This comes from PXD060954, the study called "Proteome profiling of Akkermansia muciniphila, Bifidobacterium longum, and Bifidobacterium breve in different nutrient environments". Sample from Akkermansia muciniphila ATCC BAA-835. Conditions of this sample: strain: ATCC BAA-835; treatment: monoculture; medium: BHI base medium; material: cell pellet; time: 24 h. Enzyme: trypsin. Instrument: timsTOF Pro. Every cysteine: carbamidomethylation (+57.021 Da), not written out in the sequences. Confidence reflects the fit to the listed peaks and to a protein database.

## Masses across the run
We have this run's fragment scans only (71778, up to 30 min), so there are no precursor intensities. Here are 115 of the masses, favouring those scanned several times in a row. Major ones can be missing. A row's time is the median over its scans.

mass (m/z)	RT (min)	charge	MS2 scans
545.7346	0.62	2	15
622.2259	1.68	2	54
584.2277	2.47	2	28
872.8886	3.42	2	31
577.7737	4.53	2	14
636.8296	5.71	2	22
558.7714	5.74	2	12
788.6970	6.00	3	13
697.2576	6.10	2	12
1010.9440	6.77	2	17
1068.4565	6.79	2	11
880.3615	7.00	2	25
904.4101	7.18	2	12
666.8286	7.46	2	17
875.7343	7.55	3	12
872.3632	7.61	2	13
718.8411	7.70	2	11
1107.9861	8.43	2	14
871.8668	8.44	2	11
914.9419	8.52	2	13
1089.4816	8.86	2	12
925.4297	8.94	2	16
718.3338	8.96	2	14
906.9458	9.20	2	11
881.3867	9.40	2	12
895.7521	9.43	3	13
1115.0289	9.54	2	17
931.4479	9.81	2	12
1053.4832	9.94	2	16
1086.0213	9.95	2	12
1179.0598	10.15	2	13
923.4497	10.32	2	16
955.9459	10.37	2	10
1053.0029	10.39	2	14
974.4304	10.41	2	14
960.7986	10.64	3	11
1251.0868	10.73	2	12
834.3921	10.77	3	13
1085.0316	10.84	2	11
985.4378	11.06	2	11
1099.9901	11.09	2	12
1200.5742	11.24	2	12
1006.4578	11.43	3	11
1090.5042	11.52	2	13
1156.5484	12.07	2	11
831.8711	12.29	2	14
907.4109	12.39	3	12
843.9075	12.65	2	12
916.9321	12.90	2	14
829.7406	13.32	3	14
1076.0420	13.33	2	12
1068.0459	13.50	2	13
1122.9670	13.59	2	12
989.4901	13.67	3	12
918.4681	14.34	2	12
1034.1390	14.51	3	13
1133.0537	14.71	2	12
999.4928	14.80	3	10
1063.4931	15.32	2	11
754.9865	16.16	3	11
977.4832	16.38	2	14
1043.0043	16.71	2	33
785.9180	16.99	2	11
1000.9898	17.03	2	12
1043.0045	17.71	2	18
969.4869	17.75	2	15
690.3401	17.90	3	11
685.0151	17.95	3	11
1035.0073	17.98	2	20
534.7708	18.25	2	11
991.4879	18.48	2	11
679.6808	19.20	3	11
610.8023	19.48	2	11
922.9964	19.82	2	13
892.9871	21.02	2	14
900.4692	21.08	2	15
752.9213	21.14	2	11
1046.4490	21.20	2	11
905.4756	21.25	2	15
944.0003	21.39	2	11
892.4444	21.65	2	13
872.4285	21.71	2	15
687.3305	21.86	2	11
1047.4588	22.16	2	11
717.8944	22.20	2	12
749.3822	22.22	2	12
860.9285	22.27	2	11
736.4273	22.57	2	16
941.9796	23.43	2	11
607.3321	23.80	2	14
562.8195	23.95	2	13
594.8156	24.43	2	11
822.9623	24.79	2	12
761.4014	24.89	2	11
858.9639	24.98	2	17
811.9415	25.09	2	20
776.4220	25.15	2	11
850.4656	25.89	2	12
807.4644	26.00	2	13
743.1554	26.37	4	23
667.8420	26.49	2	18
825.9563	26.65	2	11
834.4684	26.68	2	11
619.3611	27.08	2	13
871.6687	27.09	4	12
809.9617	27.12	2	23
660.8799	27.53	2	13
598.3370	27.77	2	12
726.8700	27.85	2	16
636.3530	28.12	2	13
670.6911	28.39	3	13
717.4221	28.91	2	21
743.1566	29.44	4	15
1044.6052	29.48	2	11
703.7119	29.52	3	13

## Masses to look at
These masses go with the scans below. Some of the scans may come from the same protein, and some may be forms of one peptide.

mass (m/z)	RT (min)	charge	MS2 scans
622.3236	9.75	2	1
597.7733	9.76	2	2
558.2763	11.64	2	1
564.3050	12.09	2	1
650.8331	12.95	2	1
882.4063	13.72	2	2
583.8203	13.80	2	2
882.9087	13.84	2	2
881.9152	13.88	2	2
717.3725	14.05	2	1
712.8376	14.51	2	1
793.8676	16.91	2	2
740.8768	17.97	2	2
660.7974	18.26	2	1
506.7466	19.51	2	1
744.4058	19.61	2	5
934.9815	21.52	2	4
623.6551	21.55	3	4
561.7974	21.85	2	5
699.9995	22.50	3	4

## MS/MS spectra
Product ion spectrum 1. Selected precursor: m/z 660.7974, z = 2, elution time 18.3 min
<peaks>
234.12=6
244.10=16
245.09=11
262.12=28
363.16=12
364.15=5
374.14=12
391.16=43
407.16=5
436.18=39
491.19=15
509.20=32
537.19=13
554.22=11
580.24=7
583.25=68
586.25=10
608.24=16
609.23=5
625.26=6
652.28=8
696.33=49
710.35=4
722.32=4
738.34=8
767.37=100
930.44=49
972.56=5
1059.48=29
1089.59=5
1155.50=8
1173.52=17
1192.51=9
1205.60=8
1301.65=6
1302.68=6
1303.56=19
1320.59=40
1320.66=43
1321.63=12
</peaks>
Putative peptide: FNEYAIFCEK (99%)
Source protein: Uncharacterized protein (Amuc_2155, B2UPT5)
Peak assignments: 234.12 = a2 | 245.09 = b2-NH3 | 262.12 = b2 | 363.16 = a3 | 364.15 = EYA internal | 374.14 = b3-NH3 | 391.16 = b3 | 407.16 = NEY internal | 436.18 = y3 | 537.19 = b4-NH3 | 554.22 = b4 | 583.25 = y4 | 608.24 = b5-NH3 | 625.26 = b5 | 652.28 = precursor-NH3²⁺ | 696.33 = y5 | 710.35 = a6 | 738.34 = b6 | 767.37 = y6 | 930.44 = y7 | 1059.48 = y8 | 1155.50 = y9-H2O | 1173.52 = y9 | 1320.59 = precursor

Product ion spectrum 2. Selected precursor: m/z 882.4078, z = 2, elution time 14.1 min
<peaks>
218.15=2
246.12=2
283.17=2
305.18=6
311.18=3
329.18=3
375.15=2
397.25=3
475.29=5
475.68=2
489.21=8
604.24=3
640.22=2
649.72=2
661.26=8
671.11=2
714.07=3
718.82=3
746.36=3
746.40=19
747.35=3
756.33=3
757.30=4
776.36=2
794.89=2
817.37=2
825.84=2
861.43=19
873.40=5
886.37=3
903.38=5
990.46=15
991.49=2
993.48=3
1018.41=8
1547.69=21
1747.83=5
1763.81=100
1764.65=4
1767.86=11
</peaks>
Putative peptide: NTLCN[Deamidated]GIEDPSSAVSAK (99%)
Source protein: Uncharacterized protein (Amuc_2155, B2UPT5)
Peak assignments: 218.15 = y2 | 305.18 = y3 | 329.18 = b3 | 475.29 = y5 | 489.21 = b4 | 604.24 = b5 | 661.26 = b6 | 746.40 = y8 | 756.33 = b7-H2O | 861.43 = y9 | 873.40 = precursor-H2O²⁺ | 886.37 = b8-NH3 | 903.38 = b8 | 990.46 = y10 | 1018.41 = b9 | 1763.81 = precursor

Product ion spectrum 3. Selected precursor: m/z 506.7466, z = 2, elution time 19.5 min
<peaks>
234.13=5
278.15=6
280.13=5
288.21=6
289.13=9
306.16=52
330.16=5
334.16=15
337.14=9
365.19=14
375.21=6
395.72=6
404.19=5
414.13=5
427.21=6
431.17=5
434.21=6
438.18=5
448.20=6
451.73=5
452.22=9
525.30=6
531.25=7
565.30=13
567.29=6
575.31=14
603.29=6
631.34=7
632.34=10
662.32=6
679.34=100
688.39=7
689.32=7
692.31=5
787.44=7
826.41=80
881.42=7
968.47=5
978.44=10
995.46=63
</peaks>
Putative peptide: WFNLSSMK (99%)
Source protein: Uncharacterized protein (Amuc_2155, B2UPT5)
Peak assignments: 278.15 = y2 | 306.16 = a2 | 334.16 = b2 | 365.19 = y3 | 431.17 = b3-NH3 | 434.21 = y4-H2O | 448.20 = b3 | 452.22 = y4 | 565.30 = y5 | 662.32 = y6-NH3 | 679.34 = y6 | 826.41 = y7

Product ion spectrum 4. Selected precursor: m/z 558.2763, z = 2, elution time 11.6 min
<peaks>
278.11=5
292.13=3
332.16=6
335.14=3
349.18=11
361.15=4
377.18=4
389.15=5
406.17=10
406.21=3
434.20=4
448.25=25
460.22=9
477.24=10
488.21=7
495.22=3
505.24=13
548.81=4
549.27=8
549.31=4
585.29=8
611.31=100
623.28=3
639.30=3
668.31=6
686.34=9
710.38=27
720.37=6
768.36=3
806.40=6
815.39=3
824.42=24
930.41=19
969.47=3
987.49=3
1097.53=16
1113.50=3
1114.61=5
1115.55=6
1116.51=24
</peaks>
Putative peptide: AGYNVYVSSR (99%)
Source protein: ATP phosphoribosyltransferase (hisG, B2UR48)
Peak assignments: 278.11 = YN internal | 292.13 = b3 | 332.16 = y3-NH3 | 335.14 = GYN internal | 349.18 = y3 | 377.18 = YNV internal | 389.15 = b4-NH3 | 406.17 = b4 | 434.20 = GYNV internal | 448.25 = y4 | 477.24 = a5 | 488.21 = b5-NH3 | 505.24 = b5 | 549.27 = precursor-H2O²⁺ | 611.31 = y5 | 668.31 = b6 | 710.38 = y6 | 806.40 = y7-H2O | 824.42 = y7 | 969.47 = y8-H2O | 987.49 = y8

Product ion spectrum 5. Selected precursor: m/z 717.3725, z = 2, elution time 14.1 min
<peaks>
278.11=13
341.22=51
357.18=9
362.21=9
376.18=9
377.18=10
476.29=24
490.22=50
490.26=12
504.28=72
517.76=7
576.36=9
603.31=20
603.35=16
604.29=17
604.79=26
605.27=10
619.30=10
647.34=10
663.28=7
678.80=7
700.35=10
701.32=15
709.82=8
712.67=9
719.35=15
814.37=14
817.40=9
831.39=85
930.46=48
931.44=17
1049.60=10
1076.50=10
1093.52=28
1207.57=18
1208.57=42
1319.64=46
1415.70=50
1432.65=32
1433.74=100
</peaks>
Putative peptide: IINYVNNLNDNK (99%)
Source protein: Uncharacterized protein (Amuc_2155, B2UPT5)
Peak assignments: 278.11 = NY internal | 341.22 = b3 | 376.18 = y3 | 377.18 = NYV internal | 476.29 = a4 | 490.22 = y4 | 504.28 = b4 | 603.31 = y5 | 603.35 = b5 | 604.29 = y10²⁺ | 814.37 = y7-NH3 | 831.39 = y7 | 930.46 = y8 | 1076.50 = y9-NH3 | 1093.52 = y9 | 1207.57 = y10 | 1433.74 = precursor

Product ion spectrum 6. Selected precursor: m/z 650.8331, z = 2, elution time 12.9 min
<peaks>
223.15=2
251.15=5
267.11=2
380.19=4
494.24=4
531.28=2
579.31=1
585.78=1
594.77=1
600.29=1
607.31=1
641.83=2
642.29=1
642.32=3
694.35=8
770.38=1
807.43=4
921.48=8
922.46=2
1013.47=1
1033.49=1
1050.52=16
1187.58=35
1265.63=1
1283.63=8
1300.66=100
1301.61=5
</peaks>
Putative peptide: IHENIYNELR (99%)
Source protein: Uncharacterized protein (Amuc_2155, B2UPT5)
Peak assignments: 223.15 = a2 | 251.15 = b2 | 267.11 = HE internal | 380.19 = b3 | 494.24 = b4 | 531.28 = y4 | 585.78 = y9-NH3²⁺ | 607.31 = b5 | 641.83 = precursor-H2O²⁺ | 642.32 = precursor-NH3²⁺ | 694.35 = y5 | 770.38 = b6 | 807.43 = y6 | 921.48 = y7 | 1013.47 = b8 | 1033.49 = y8-NH3 | 1050.52 = y8 | 1187.58 = y9 | 1300.66 = precursor

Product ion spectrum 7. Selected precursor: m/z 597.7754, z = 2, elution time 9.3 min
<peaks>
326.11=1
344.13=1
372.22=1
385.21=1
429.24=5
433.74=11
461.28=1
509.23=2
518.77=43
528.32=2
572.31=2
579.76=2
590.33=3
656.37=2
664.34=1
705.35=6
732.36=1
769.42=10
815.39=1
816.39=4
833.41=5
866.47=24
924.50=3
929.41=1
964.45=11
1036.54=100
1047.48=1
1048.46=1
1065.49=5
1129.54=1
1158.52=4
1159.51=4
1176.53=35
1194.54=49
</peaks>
Putative peptide: ETMQDEWKK (90%)
Source protein: ATP phosphoribosyltransferase (hisG, B2UR48)
Peak assignments: 344.13 = b3-H2O | 461.28 = y3 | 590.33 = y4 | 705.35 = y5 | 815.39 = y6-H2O | 816.39 = y6-NH3 | 833.41 = y6 | 964.45 = y7 | 1065.49 = y8 | 1194.54 = precursor

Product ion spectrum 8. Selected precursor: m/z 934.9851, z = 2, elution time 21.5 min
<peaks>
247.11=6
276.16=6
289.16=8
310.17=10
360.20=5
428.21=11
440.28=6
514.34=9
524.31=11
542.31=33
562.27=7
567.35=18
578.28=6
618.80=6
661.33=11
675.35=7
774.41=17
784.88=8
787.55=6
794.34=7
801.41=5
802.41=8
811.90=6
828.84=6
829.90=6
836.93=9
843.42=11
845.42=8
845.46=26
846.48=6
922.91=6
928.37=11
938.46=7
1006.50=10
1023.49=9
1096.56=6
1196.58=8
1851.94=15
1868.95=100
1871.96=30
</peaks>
Putative peptide: IVDTLMTSYPQFIANR (90%)
Source protein: ATP phosphoribosyltransferase (hisG, B2UR48)
Peak assignments: 289.16 = y2 | 310.17 = b3-H2O | 360.20 = y3 | 524.31 = b5-H2O | 542.31 = b5 | 774.41 = b7 | 843.42 = b8-H2O | 845.46 = y7 | 1006.50 = b9-H2O | 1868.95 = precursor

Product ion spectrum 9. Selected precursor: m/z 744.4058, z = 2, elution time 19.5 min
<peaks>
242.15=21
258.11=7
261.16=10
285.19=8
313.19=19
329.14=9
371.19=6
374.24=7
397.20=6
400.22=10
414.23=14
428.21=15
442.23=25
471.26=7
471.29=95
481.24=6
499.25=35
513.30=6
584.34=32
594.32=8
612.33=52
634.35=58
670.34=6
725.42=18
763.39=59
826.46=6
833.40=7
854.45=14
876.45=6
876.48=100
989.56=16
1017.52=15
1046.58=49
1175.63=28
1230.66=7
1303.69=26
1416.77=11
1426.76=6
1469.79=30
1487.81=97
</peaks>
Putative peptide: ALGAEGIIEYPLNK (99%)
Source protein: ATP phosphoribosyltransferase (hisG, B2UR48)
Peak assignments: 242.15 = b3 | 261.16 = y2 | 285.19 = a4 | 313.19 = b4 | 371.19 = LGAE internal | 374.24 = y3 | 414.23 = a5 | 442.23 = b5 | 471.26 = a6 | 471.29 = y4 | 481.24 = b6-H2O | 499.25 = b6 | 584.34 = a7 | 594.32 = b7-H2O | 612.33 = b7 | 634.35 = y5 | 725.42 = b8 | 763.39 = y6 | 854.45 = b9 | 876.48 = y7 | 989.56 = y8 | 1017.52 = b10 | 1046.58 = y9 | 1175.63 = y10 | 1303.69 = y12 | 1416.77 = y13 | 1487.81 = precursor

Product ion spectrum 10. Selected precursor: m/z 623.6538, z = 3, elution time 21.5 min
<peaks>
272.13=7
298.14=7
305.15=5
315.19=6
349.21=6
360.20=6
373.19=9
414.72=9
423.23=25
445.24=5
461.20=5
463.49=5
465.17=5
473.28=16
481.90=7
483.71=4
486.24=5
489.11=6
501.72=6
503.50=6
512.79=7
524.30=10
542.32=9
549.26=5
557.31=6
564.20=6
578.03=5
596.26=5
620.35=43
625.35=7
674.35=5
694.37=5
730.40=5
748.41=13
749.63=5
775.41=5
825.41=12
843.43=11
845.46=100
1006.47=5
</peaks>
Putative peptide: IVDTLMTSYPQFIANR (90%)
Source protein: ATP phosphoribosyltransferase (hisG, B2UR48)
Peak assignments: 272.13 = y2-NH3 | 360.20 = y3 | 373.19 = PQF internal | 414.72 = y7-NH3²⁺ | 423.23 = y7²⁺ | 461.20 = DTLM internal | 473.28 = y4 | 524.30 = b5-H2O | 557.31 = PQFIA internal | 620.35 = y5 | 748.41 = y6 | 843.43 = b8-H2O | 845.46 = y7

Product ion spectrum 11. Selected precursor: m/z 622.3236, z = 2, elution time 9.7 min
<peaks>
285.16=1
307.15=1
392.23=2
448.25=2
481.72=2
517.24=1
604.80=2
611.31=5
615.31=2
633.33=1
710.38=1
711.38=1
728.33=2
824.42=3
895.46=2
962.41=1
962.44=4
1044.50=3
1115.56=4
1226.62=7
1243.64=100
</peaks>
Against scan 4, this peptide measures about 128.09 Da heavier. Recurring here: that scan's y4, y5, y6 and y7. Moved by the same mass: scan 4's b5 to 633.33 (b6 here).
Putative peptide: KAGYNVYVSSR (99%)
Source protein: ATP phosphoribosyltransferase (hisG, B2UR48)
Peak assignments: 448.25 = y4 | 517.24 = b5-NH3 | 611.31 = y5 | 615.31 = b6-H2O | 633.33 = b6 | 710.38 = y6 | 824.42 = y7 | 895.46 = b8 | 1044.50 = y9 | 1115.56 = y10 | 1243.64 = precursor

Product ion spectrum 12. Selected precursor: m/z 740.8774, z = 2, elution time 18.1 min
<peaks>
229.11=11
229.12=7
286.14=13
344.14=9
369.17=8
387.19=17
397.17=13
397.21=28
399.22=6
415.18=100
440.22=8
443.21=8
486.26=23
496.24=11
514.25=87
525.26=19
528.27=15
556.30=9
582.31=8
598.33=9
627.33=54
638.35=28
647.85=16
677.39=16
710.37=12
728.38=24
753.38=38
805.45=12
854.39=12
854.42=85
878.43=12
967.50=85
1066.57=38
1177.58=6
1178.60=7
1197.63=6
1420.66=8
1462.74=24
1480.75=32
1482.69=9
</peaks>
Putative peptide: ADVEVLTDLQYSK (99%)
Source protein: ATP phosphoribosyltransferase (hisG, B2UR48)
Peak assignments: 286.14 = b3 | 344.14 = DVE internal | 387.19 = a4 | 397.17 = b4-H2O | 397.21 = y3 | 415.18 = b4 | 443.21 = DVEV internal | 486.26 = a5 | 496.24 = b5-H2O | 514.25 = b5 | 525.26 = y4 | 627.33 = b6 | 638.35 = y5 | 647.85 = y11²⁺ | 710.37 = b7-H2O | 728.38 = b7 | 753.38 = y6 | 854.42 = y7 | 967.50 = y8 | 1066.57 = y9 | 1178.60 = y10-NH3 | 1480.75 = precursor

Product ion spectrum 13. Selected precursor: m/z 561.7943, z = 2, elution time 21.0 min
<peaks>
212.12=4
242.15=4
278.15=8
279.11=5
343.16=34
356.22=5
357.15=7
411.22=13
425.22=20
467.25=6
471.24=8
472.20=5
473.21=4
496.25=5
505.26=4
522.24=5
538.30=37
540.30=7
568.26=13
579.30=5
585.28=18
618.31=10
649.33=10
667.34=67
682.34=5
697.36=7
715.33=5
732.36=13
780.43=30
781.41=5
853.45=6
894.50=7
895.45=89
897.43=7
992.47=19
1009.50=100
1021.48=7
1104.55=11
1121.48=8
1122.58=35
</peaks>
Putative peptide: INDLELFMK (99%)
Source protein: Uncharacterized protein (Amuc_2155, B2UPT5)
Peak assignments: 278.15 = y2 | 343.16 = b3 | 356.22 = LEL internal | 425.22 = y3 | 471.24 = DLEL internal | 472.20 = NDLE internal | 496.25 = y8-H2O²⁺ | 505.26 = y8²⁺ | 538.30 = y4 | 568.26 = b5-NH3 | 585.28 = b5 | 649.33 = y5-H2O | 667.34 = y5 | 780.43 = y6 | 895.45 = y7 | 992.47 = y8-NH3 | 1009.50 = y8 | 1122.58 = precursor

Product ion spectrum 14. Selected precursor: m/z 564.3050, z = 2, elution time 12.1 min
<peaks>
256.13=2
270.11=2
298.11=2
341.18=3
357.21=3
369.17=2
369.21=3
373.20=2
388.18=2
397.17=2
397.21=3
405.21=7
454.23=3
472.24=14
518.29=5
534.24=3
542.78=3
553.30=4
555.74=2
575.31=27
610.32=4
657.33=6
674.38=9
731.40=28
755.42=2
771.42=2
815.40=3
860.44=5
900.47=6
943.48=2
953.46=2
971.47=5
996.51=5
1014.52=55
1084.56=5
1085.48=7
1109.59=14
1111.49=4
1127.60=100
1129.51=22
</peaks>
Putative peptide: IAT[Dehydrated]EGVGITER (90%)
Source protein: ATP phosphoribosyltransferase (hisG, B2UR48)
Peak assignments: 369.17 = T[Dehydrated]EGV internal | 369.21 = a4 | 388.18 = y3-NH3 | 397.21 = b4 | 405.21 = y3 | 454.23 = b5 | 472.24 = y9²⁺ | 518.29 = y4 | 553.30 = b6 | 575.31 = y5 | 610.32 = b7 | 674.38 = y6 | 731.40 = y7 | 860.44 = y8 | 943.48 = y9 | 996.51 = y10-H2O | 1014.52 = y10 | 1127.60 = precursor

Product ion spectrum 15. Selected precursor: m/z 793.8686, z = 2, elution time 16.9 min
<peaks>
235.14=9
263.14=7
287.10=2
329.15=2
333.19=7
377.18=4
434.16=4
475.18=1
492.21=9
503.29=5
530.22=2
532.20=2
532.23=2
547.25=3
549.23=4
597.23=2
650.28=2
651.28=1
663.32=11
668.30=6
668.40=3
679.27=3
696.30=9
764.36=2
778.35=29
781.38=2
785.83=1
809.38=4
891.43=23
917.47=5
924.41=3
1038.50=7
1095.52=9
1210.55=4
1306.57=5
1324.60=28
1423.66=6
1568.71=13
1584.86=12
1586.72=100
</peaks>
Putative peptide: YVNDGFIDCGITGR (99%)
Source protein: ATP phosphoribosyltransferase (hisG, B2UR48)
Peak assignments: 235.14 = a2 | 263.14 = b2 | 287.10 = NDG internal | 329.15 = VND internal | 333.19 = y3 | 377.18 = b3 | 434.16 = NDGF internal | 475.18 = b4-NH3 | 492.21 = b4 | 503.29 = y5 | 532.20 = b5-NH3 | 549.23 = b5 | 663.32 = y6 | 668.30 = a6 | 679.27 = b6-NH3 | 696.30 = b6 | 778.35 = y7 | 781.38 = a7 | 809.38 = b7 | 891.43 = y8 | 924.41 = b8 | 1038.50 = y9 | 1095.52 = y10 | 1210.55 = y11 | 1306.57 = y12-H2O | 1324.60 = y12 | 1423.66 = y13 | 1586.72 = precursor

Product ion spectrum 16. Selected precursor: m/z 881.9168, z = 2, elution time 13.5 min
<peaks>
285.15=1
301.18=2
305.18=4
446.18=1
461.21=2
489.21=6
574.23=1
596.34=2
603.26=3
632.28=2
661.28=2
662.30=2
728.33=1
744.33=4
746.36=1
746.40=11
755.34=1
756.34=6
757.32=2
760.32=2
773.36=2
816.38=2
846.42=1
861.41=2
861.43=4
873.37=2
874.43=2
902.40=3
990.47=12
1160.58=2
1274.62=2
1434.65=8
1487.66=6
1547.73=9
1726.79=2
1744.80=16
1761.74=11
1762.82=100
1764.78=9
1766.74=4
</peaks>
Relative to scan 2, the neutral mass is about 0.98 Da lighter. Recurring here: scan 2's b4, y3, y8, y9 and y10. Shifted by that mass: that scan's b5 to 603.26, b8 to 902.40.
Putative peptide: NTLCNGIEDPSSAVSAK (99%)
Source protein: Uncharacterized protein (Amuc_2155, B2UPT5)
Peak assignments: 301.18 = a3 | 305.18 = y3 | 461.21 = a4 | 489.21 = b4 | 603.26 = b5 | 746.40 = y8 | 755.34 = b7-H2O | 756.34 = b7-NH3 | 773.36 = b7 | 816.38 = y16-NH3²⁺ | 861.43 = y9 | 902.40 = b8 | 990.47 = y10 | 1160.58 = y12 | 1274.62 = y13 | 1434.65 = y14 | 1547.73 = y15 | 1762.82 = precursor

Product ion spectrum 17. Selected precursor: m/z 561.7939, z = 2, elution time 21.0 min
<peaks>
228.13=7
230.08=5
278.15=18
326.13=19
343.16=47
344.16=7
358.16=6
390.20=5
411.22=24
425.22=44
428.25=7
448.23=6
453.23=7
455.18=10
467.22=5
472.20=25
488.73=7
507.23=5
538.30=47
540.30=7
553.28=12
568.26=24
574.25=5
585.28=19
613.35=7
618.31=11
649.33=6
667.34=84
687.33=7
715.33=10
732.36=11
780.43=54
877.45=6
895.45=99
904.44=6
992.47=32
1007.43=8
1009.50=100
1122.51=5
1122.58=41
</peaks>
Same precursor as scan 13 and at about the same time. Recurring here: scan 13's b5, y2, y3, y4, y5, y6, y7 and y8.
Putative peptide: INDLELFMK (99%)
Source protein: Uncharacterized protein (Amuc_2155, B2UPT5)
Peak assignments: 228.13 = b2 | 230.08 = ND internal | 278.15 = y2 | 326.13 = b3-NH3 | 343.16 = b3 | 358.16 = DLE internal | 390.20 = ELF internal | 425.22 = y3 | 448.23 = y7²⁺ | 472.20 = NDLE internal | 538.30 = y4 | 553.28 = precursor-NH3²⁺ | 568.26 = b5-NH3 | 585.28 = b5 | 649.33 = y5-H2O | 667.34 = y5 | 780.43 = y6 | 877.45 = y7-H2O | 895.45 = y7 | 992.47 = y8-NH3 | 1009.50 = y8 | 1122.58 = precursor

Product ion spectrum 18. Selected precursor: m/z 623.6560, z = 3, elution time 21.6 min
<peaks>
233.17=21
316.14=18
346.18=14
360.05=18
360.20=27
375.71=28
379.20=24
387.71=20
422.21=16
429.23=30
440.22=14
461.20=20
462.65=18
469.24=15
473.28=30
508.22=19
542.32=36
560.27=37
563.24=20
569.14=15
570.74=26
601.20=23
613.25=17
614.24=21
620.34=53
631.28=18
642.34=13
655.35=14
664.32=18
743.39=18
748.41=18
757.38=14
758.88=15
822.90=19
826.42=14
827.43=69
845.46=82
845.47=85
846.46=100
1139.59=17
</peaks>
Same precursor as scan 10 and at about the same time. The peaks in common include scan 10's y3, y4, y5, y6 and y7.
Putative peptide: IVDTLMTSYPQFIANR (90%)
Source protein: ATP phosphoribosyltransferase (hisG, B2UR48)
Peak assignments: 346.18 = TLM internal | 360.20 = y3 | 429.23 = b4 | 461.20 = DTLM internal | 473.28 = y4 | 542.32 = b5 | 620.34 = y5 | 655.35 = b6-H2O | 664.32 = y11²⁺ | 748.41 = y6 | 845.47 = y7

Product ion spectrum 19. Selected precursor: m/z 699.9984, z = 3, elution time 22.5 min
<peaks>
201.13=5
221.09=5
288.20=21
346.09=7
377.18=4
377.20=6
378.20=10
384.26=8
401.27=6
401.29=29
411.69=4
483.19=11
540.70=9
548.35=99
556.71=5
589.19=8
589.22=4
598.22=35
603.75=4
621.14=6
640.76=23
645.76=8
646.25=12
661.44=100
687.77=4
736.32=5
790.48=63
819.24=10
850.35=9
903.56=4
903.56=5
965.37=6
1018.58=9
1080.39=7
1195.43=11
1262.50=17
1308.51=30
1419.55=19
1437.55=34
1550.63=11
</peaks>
Putative peptide: GYRPTCDDDDLELFLIR (99%)
Source protein: ATP phosphoribosyltransferase (hisG, B2UR48)
Peak assignments: 221.09 = b2 | 288.20 = y2 | 346.09 = DDD internal | 377.20 = b3 | 384.26 = y3-NH3 | 401.29 = y3 | 483.19 = b8²⁺ | 540.70 = b9²⁺ | 548.35 = y4 | 589.19 = PTCDD internal | 589.22 = b10-H2O²⁺ | 598.22 = b10²⁺ | 645.76 = b11-H2O²⁺ | 646.25 = b11-NH3²⁺ | 661.44 = y5 | 790.48 = y6 | 850.35 = b7 | 903.56 = y7 | 965.37 = b8 | 1018.58 = y8 | 1080.39 = b9 | 1195.43 = b10 | 1308.51 = b11 | 1419.55 = b12-H2O | 1437.55 = b12 | 1550.63 = b13

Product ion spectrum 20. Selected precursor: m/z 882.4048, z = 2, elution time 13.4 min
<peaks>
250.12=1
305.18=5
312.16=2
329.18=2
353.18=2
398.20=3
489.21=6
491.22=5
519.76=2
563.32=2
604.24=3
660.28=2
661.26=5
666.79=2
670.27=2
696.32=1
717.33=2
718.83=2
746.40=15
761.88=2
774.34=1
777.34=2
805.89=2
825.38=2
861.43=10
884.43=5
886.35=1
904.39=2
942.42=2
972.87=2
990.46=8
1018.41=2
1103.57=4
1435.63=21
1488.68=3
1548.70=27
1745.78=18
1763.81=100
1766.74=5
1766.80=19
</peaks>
The same precursor as scan 2. Shared peaks include scan 2's b4, b5, b6, b9, y3, y8, y9 and y10.
Putative peptide: NTLCN[Deamidated]GIEDPSSAVSAK (99%)
Source protein: Uncharacterized protein (Amuc_2155, B2UPT5)
Peak assignments: 305.18 = y3 | 312.16 = b3-NH3 | 329.18 = b3 | 489.21 = b4 | 604.24 = b5 | 661.26 = b6 | 746.40 = y8 | 774.34 = b7 | 825.38 = y16²⁺ | 861.43 = y9 | 886.35 = b8-NH3 | 990.46 = y10 | 1018.41 = b9 | 1103.57 = y11 | 1435.63 = y14 | 1548.70 = y15 | 1763.81 = precursor

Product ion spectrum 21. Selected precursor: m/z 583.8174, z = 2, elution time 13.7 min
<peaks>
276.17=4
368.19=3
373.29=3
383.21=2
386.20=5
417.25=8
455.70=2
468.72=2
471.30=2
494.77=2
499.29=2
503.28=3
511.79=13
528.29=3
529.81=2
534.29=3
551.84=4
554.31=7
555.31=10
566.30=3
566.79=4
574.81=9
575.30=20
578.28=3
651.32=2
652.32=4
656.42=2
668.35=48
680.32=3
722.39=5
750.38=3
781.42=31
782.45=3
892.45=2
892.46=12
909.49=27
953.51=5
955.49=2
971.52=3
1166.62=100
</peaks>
Putative peptide: GSLQINHLER (99%)
Source protein: Uncharacterized protein (Amuc_2155, B2UPT5)
Peak assignments: 368.19 = b4-H2O | 386.20 = b4 | 417.25 = y3 | 499.29 = b5 | 503.28 = y8-NH3²⁺ | 511.79 = y8²⁺ | 554.31 = y4 | 555.31 = y9²⁺ | 574.81 = precursor-H2O²⁺ | 575.30 = precursor-NH3²⁺ | 651.32 = y5-NH3 | 668.35 = y5 | 750.38 = b7 | 781.42 = y6 | 892.46 = y7-NH3 | 909.49 = y7 | 1166.62 = precursor

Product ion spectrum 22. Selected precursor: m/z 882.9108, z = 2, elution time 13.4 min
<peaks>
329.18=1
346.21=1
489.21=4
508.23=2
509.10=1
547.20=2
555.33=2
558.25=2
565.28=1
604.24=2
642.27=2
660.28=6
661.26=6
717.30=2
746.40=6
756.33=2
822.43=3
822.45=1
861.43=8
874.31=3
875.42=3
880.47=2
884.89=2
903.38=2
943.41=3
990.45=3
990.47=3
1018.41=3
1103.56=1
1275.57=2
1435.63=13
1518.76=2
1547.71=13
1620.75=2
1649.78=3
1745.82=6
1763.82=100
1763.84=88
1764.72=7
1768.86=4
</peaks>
Putative peptide: NTLCN[Deamidated]GIEDPSSAVSAK at M+1 (90%)
Source protein: Uncharacterized protein (Amuc_2155, B2UPT5)
Peak assignments: 329.18 = b3 | 489.21 = b4 | 604.24 = b5 | 661.26 = b6 | 746.40 = y8 | 756.33 = b7-H2O | 861.43 = y9 | 903.38 = b8 | 990.47 = y10 | 1018.41 = b9 | 1103.56 = y11 | 1435.63 = y14 | 1649.78 = y16 | 1763.82 = precursor

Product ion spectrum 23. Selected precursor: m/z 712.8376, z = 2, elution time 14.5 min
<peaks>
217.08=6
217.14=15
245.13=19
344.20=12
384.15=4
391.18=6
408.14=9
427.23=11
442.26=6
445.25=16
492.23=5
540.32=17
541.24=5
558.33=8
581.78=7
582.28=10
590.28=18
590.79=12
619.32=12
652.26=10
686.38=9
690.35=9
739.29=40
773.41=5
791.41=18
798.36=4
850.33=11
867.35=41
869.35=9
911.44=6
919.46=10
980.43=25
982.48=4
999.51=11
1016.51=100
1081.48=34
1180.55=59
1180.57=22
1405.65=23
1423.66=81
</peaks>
Putative peptide: MIVTLQSCTDEK (99%)
Source protein: Uncharacterized protein (Amuc_2155, B2UPT5)
Peak assignments: 217.08 = TD internal | 217.14 = a2 | 245.13 = b2 | 344.20 = b3 | 391.18 = y3 | 427.23 = b4-H2O | 442.26 = VTLQ internal | 445.25 = b4 | 492.23 = y4 | 540.32 = b5-H2O | 541.24 = y9²⁺ | 558.33 = b5 | 581.78 = y10-H2O²⁺ | 582.28 = y10-H2O²⁺ isotope | 652.26 = y5 | 686.38 = b6 | 739.29 = y6 | 850.33 = y7-NH3 | 867.35 = y7 | 980.43 = y8 | 1081.48 = y9 | 1180.55 = y10

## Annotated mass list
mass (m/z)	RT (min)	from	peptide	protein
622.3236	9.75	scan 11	KAGYNVYVSSR	hisG
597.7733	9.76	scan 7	ETMQDEWKK	hisG
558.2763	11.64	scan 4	AGYNVYVSSR	hisG
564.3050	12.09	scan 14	IAT[Dehydrated]EGVGITER	hisG
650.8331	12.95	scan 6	IHENIYNELR	Uncharacterized protein (B2UPT5)
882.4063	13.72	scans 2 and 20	NTLCN[Deamidated]GIEDPSSAVSAK	Uncharacterized protein (B2UPT5)
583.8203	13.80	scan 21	GSLQINHLER	Uncharacterized protein (B2UPT5)
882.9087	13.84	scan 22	NTLCN[Deamidated]GIEDPSSAVSAK at M+1	Uncharacterized protein (B2UPT5)
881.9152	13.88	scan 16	NTLCNGIEDPSSAVSAK	Uncharacterized protein (B2UPT5)
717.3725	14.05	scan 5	IINYVNNLNDNK	Uncharacterized protein (B2UPT5)
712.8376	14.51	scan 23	MIVTLQSCTDEK	Uncharacterized protein (B2UPT5)
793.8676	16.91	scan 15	YVNDGFIDCGITGR	hisG
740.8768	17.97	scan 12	ADVEVLTDLQYSK	hisG
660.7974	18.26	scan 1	FNEYAIFCEK	Uncharacterized protein (B2UPT5)
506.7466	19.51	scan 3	WFNLSSMK	Uncharacterized protein (B2UPT5)
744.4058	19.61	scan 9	ALGAEGIIEYPLNK	hisG
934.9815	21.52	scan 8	IVDTLMTSYPQFIANR	hisG
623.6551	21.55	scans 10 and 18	IVDTLMTSYPQFIANR	hisG
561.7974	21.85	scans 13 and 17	INDLELFMK	Uncharacterized protein (B2UPT5)
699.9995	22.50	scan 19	GYRPTCDDDDLELFLIR	hisG

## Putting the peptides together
- Scans 1, 2, 3, 5, 6, 13, 16, 17, 20, 21, 22 and 23: 8 peptides of Uncharacterized protein (Amuc_2155, B2UPT5). These scans cover residues 23-44, 94-101, 111-127, 130-141, 157-165, 186-195 and 211-220 of its 228 residues.
- Scans 4, 7, 8, 9, 10, 11, 12, 14, 15, 18 and 19: 9 peptides of ATP phosphoribosyltransferase (hisG, B2UR48). These scans cover residues 24-51, 58-71, 79-91, 120-130, 176-200 and 275-288 of its 291 residues.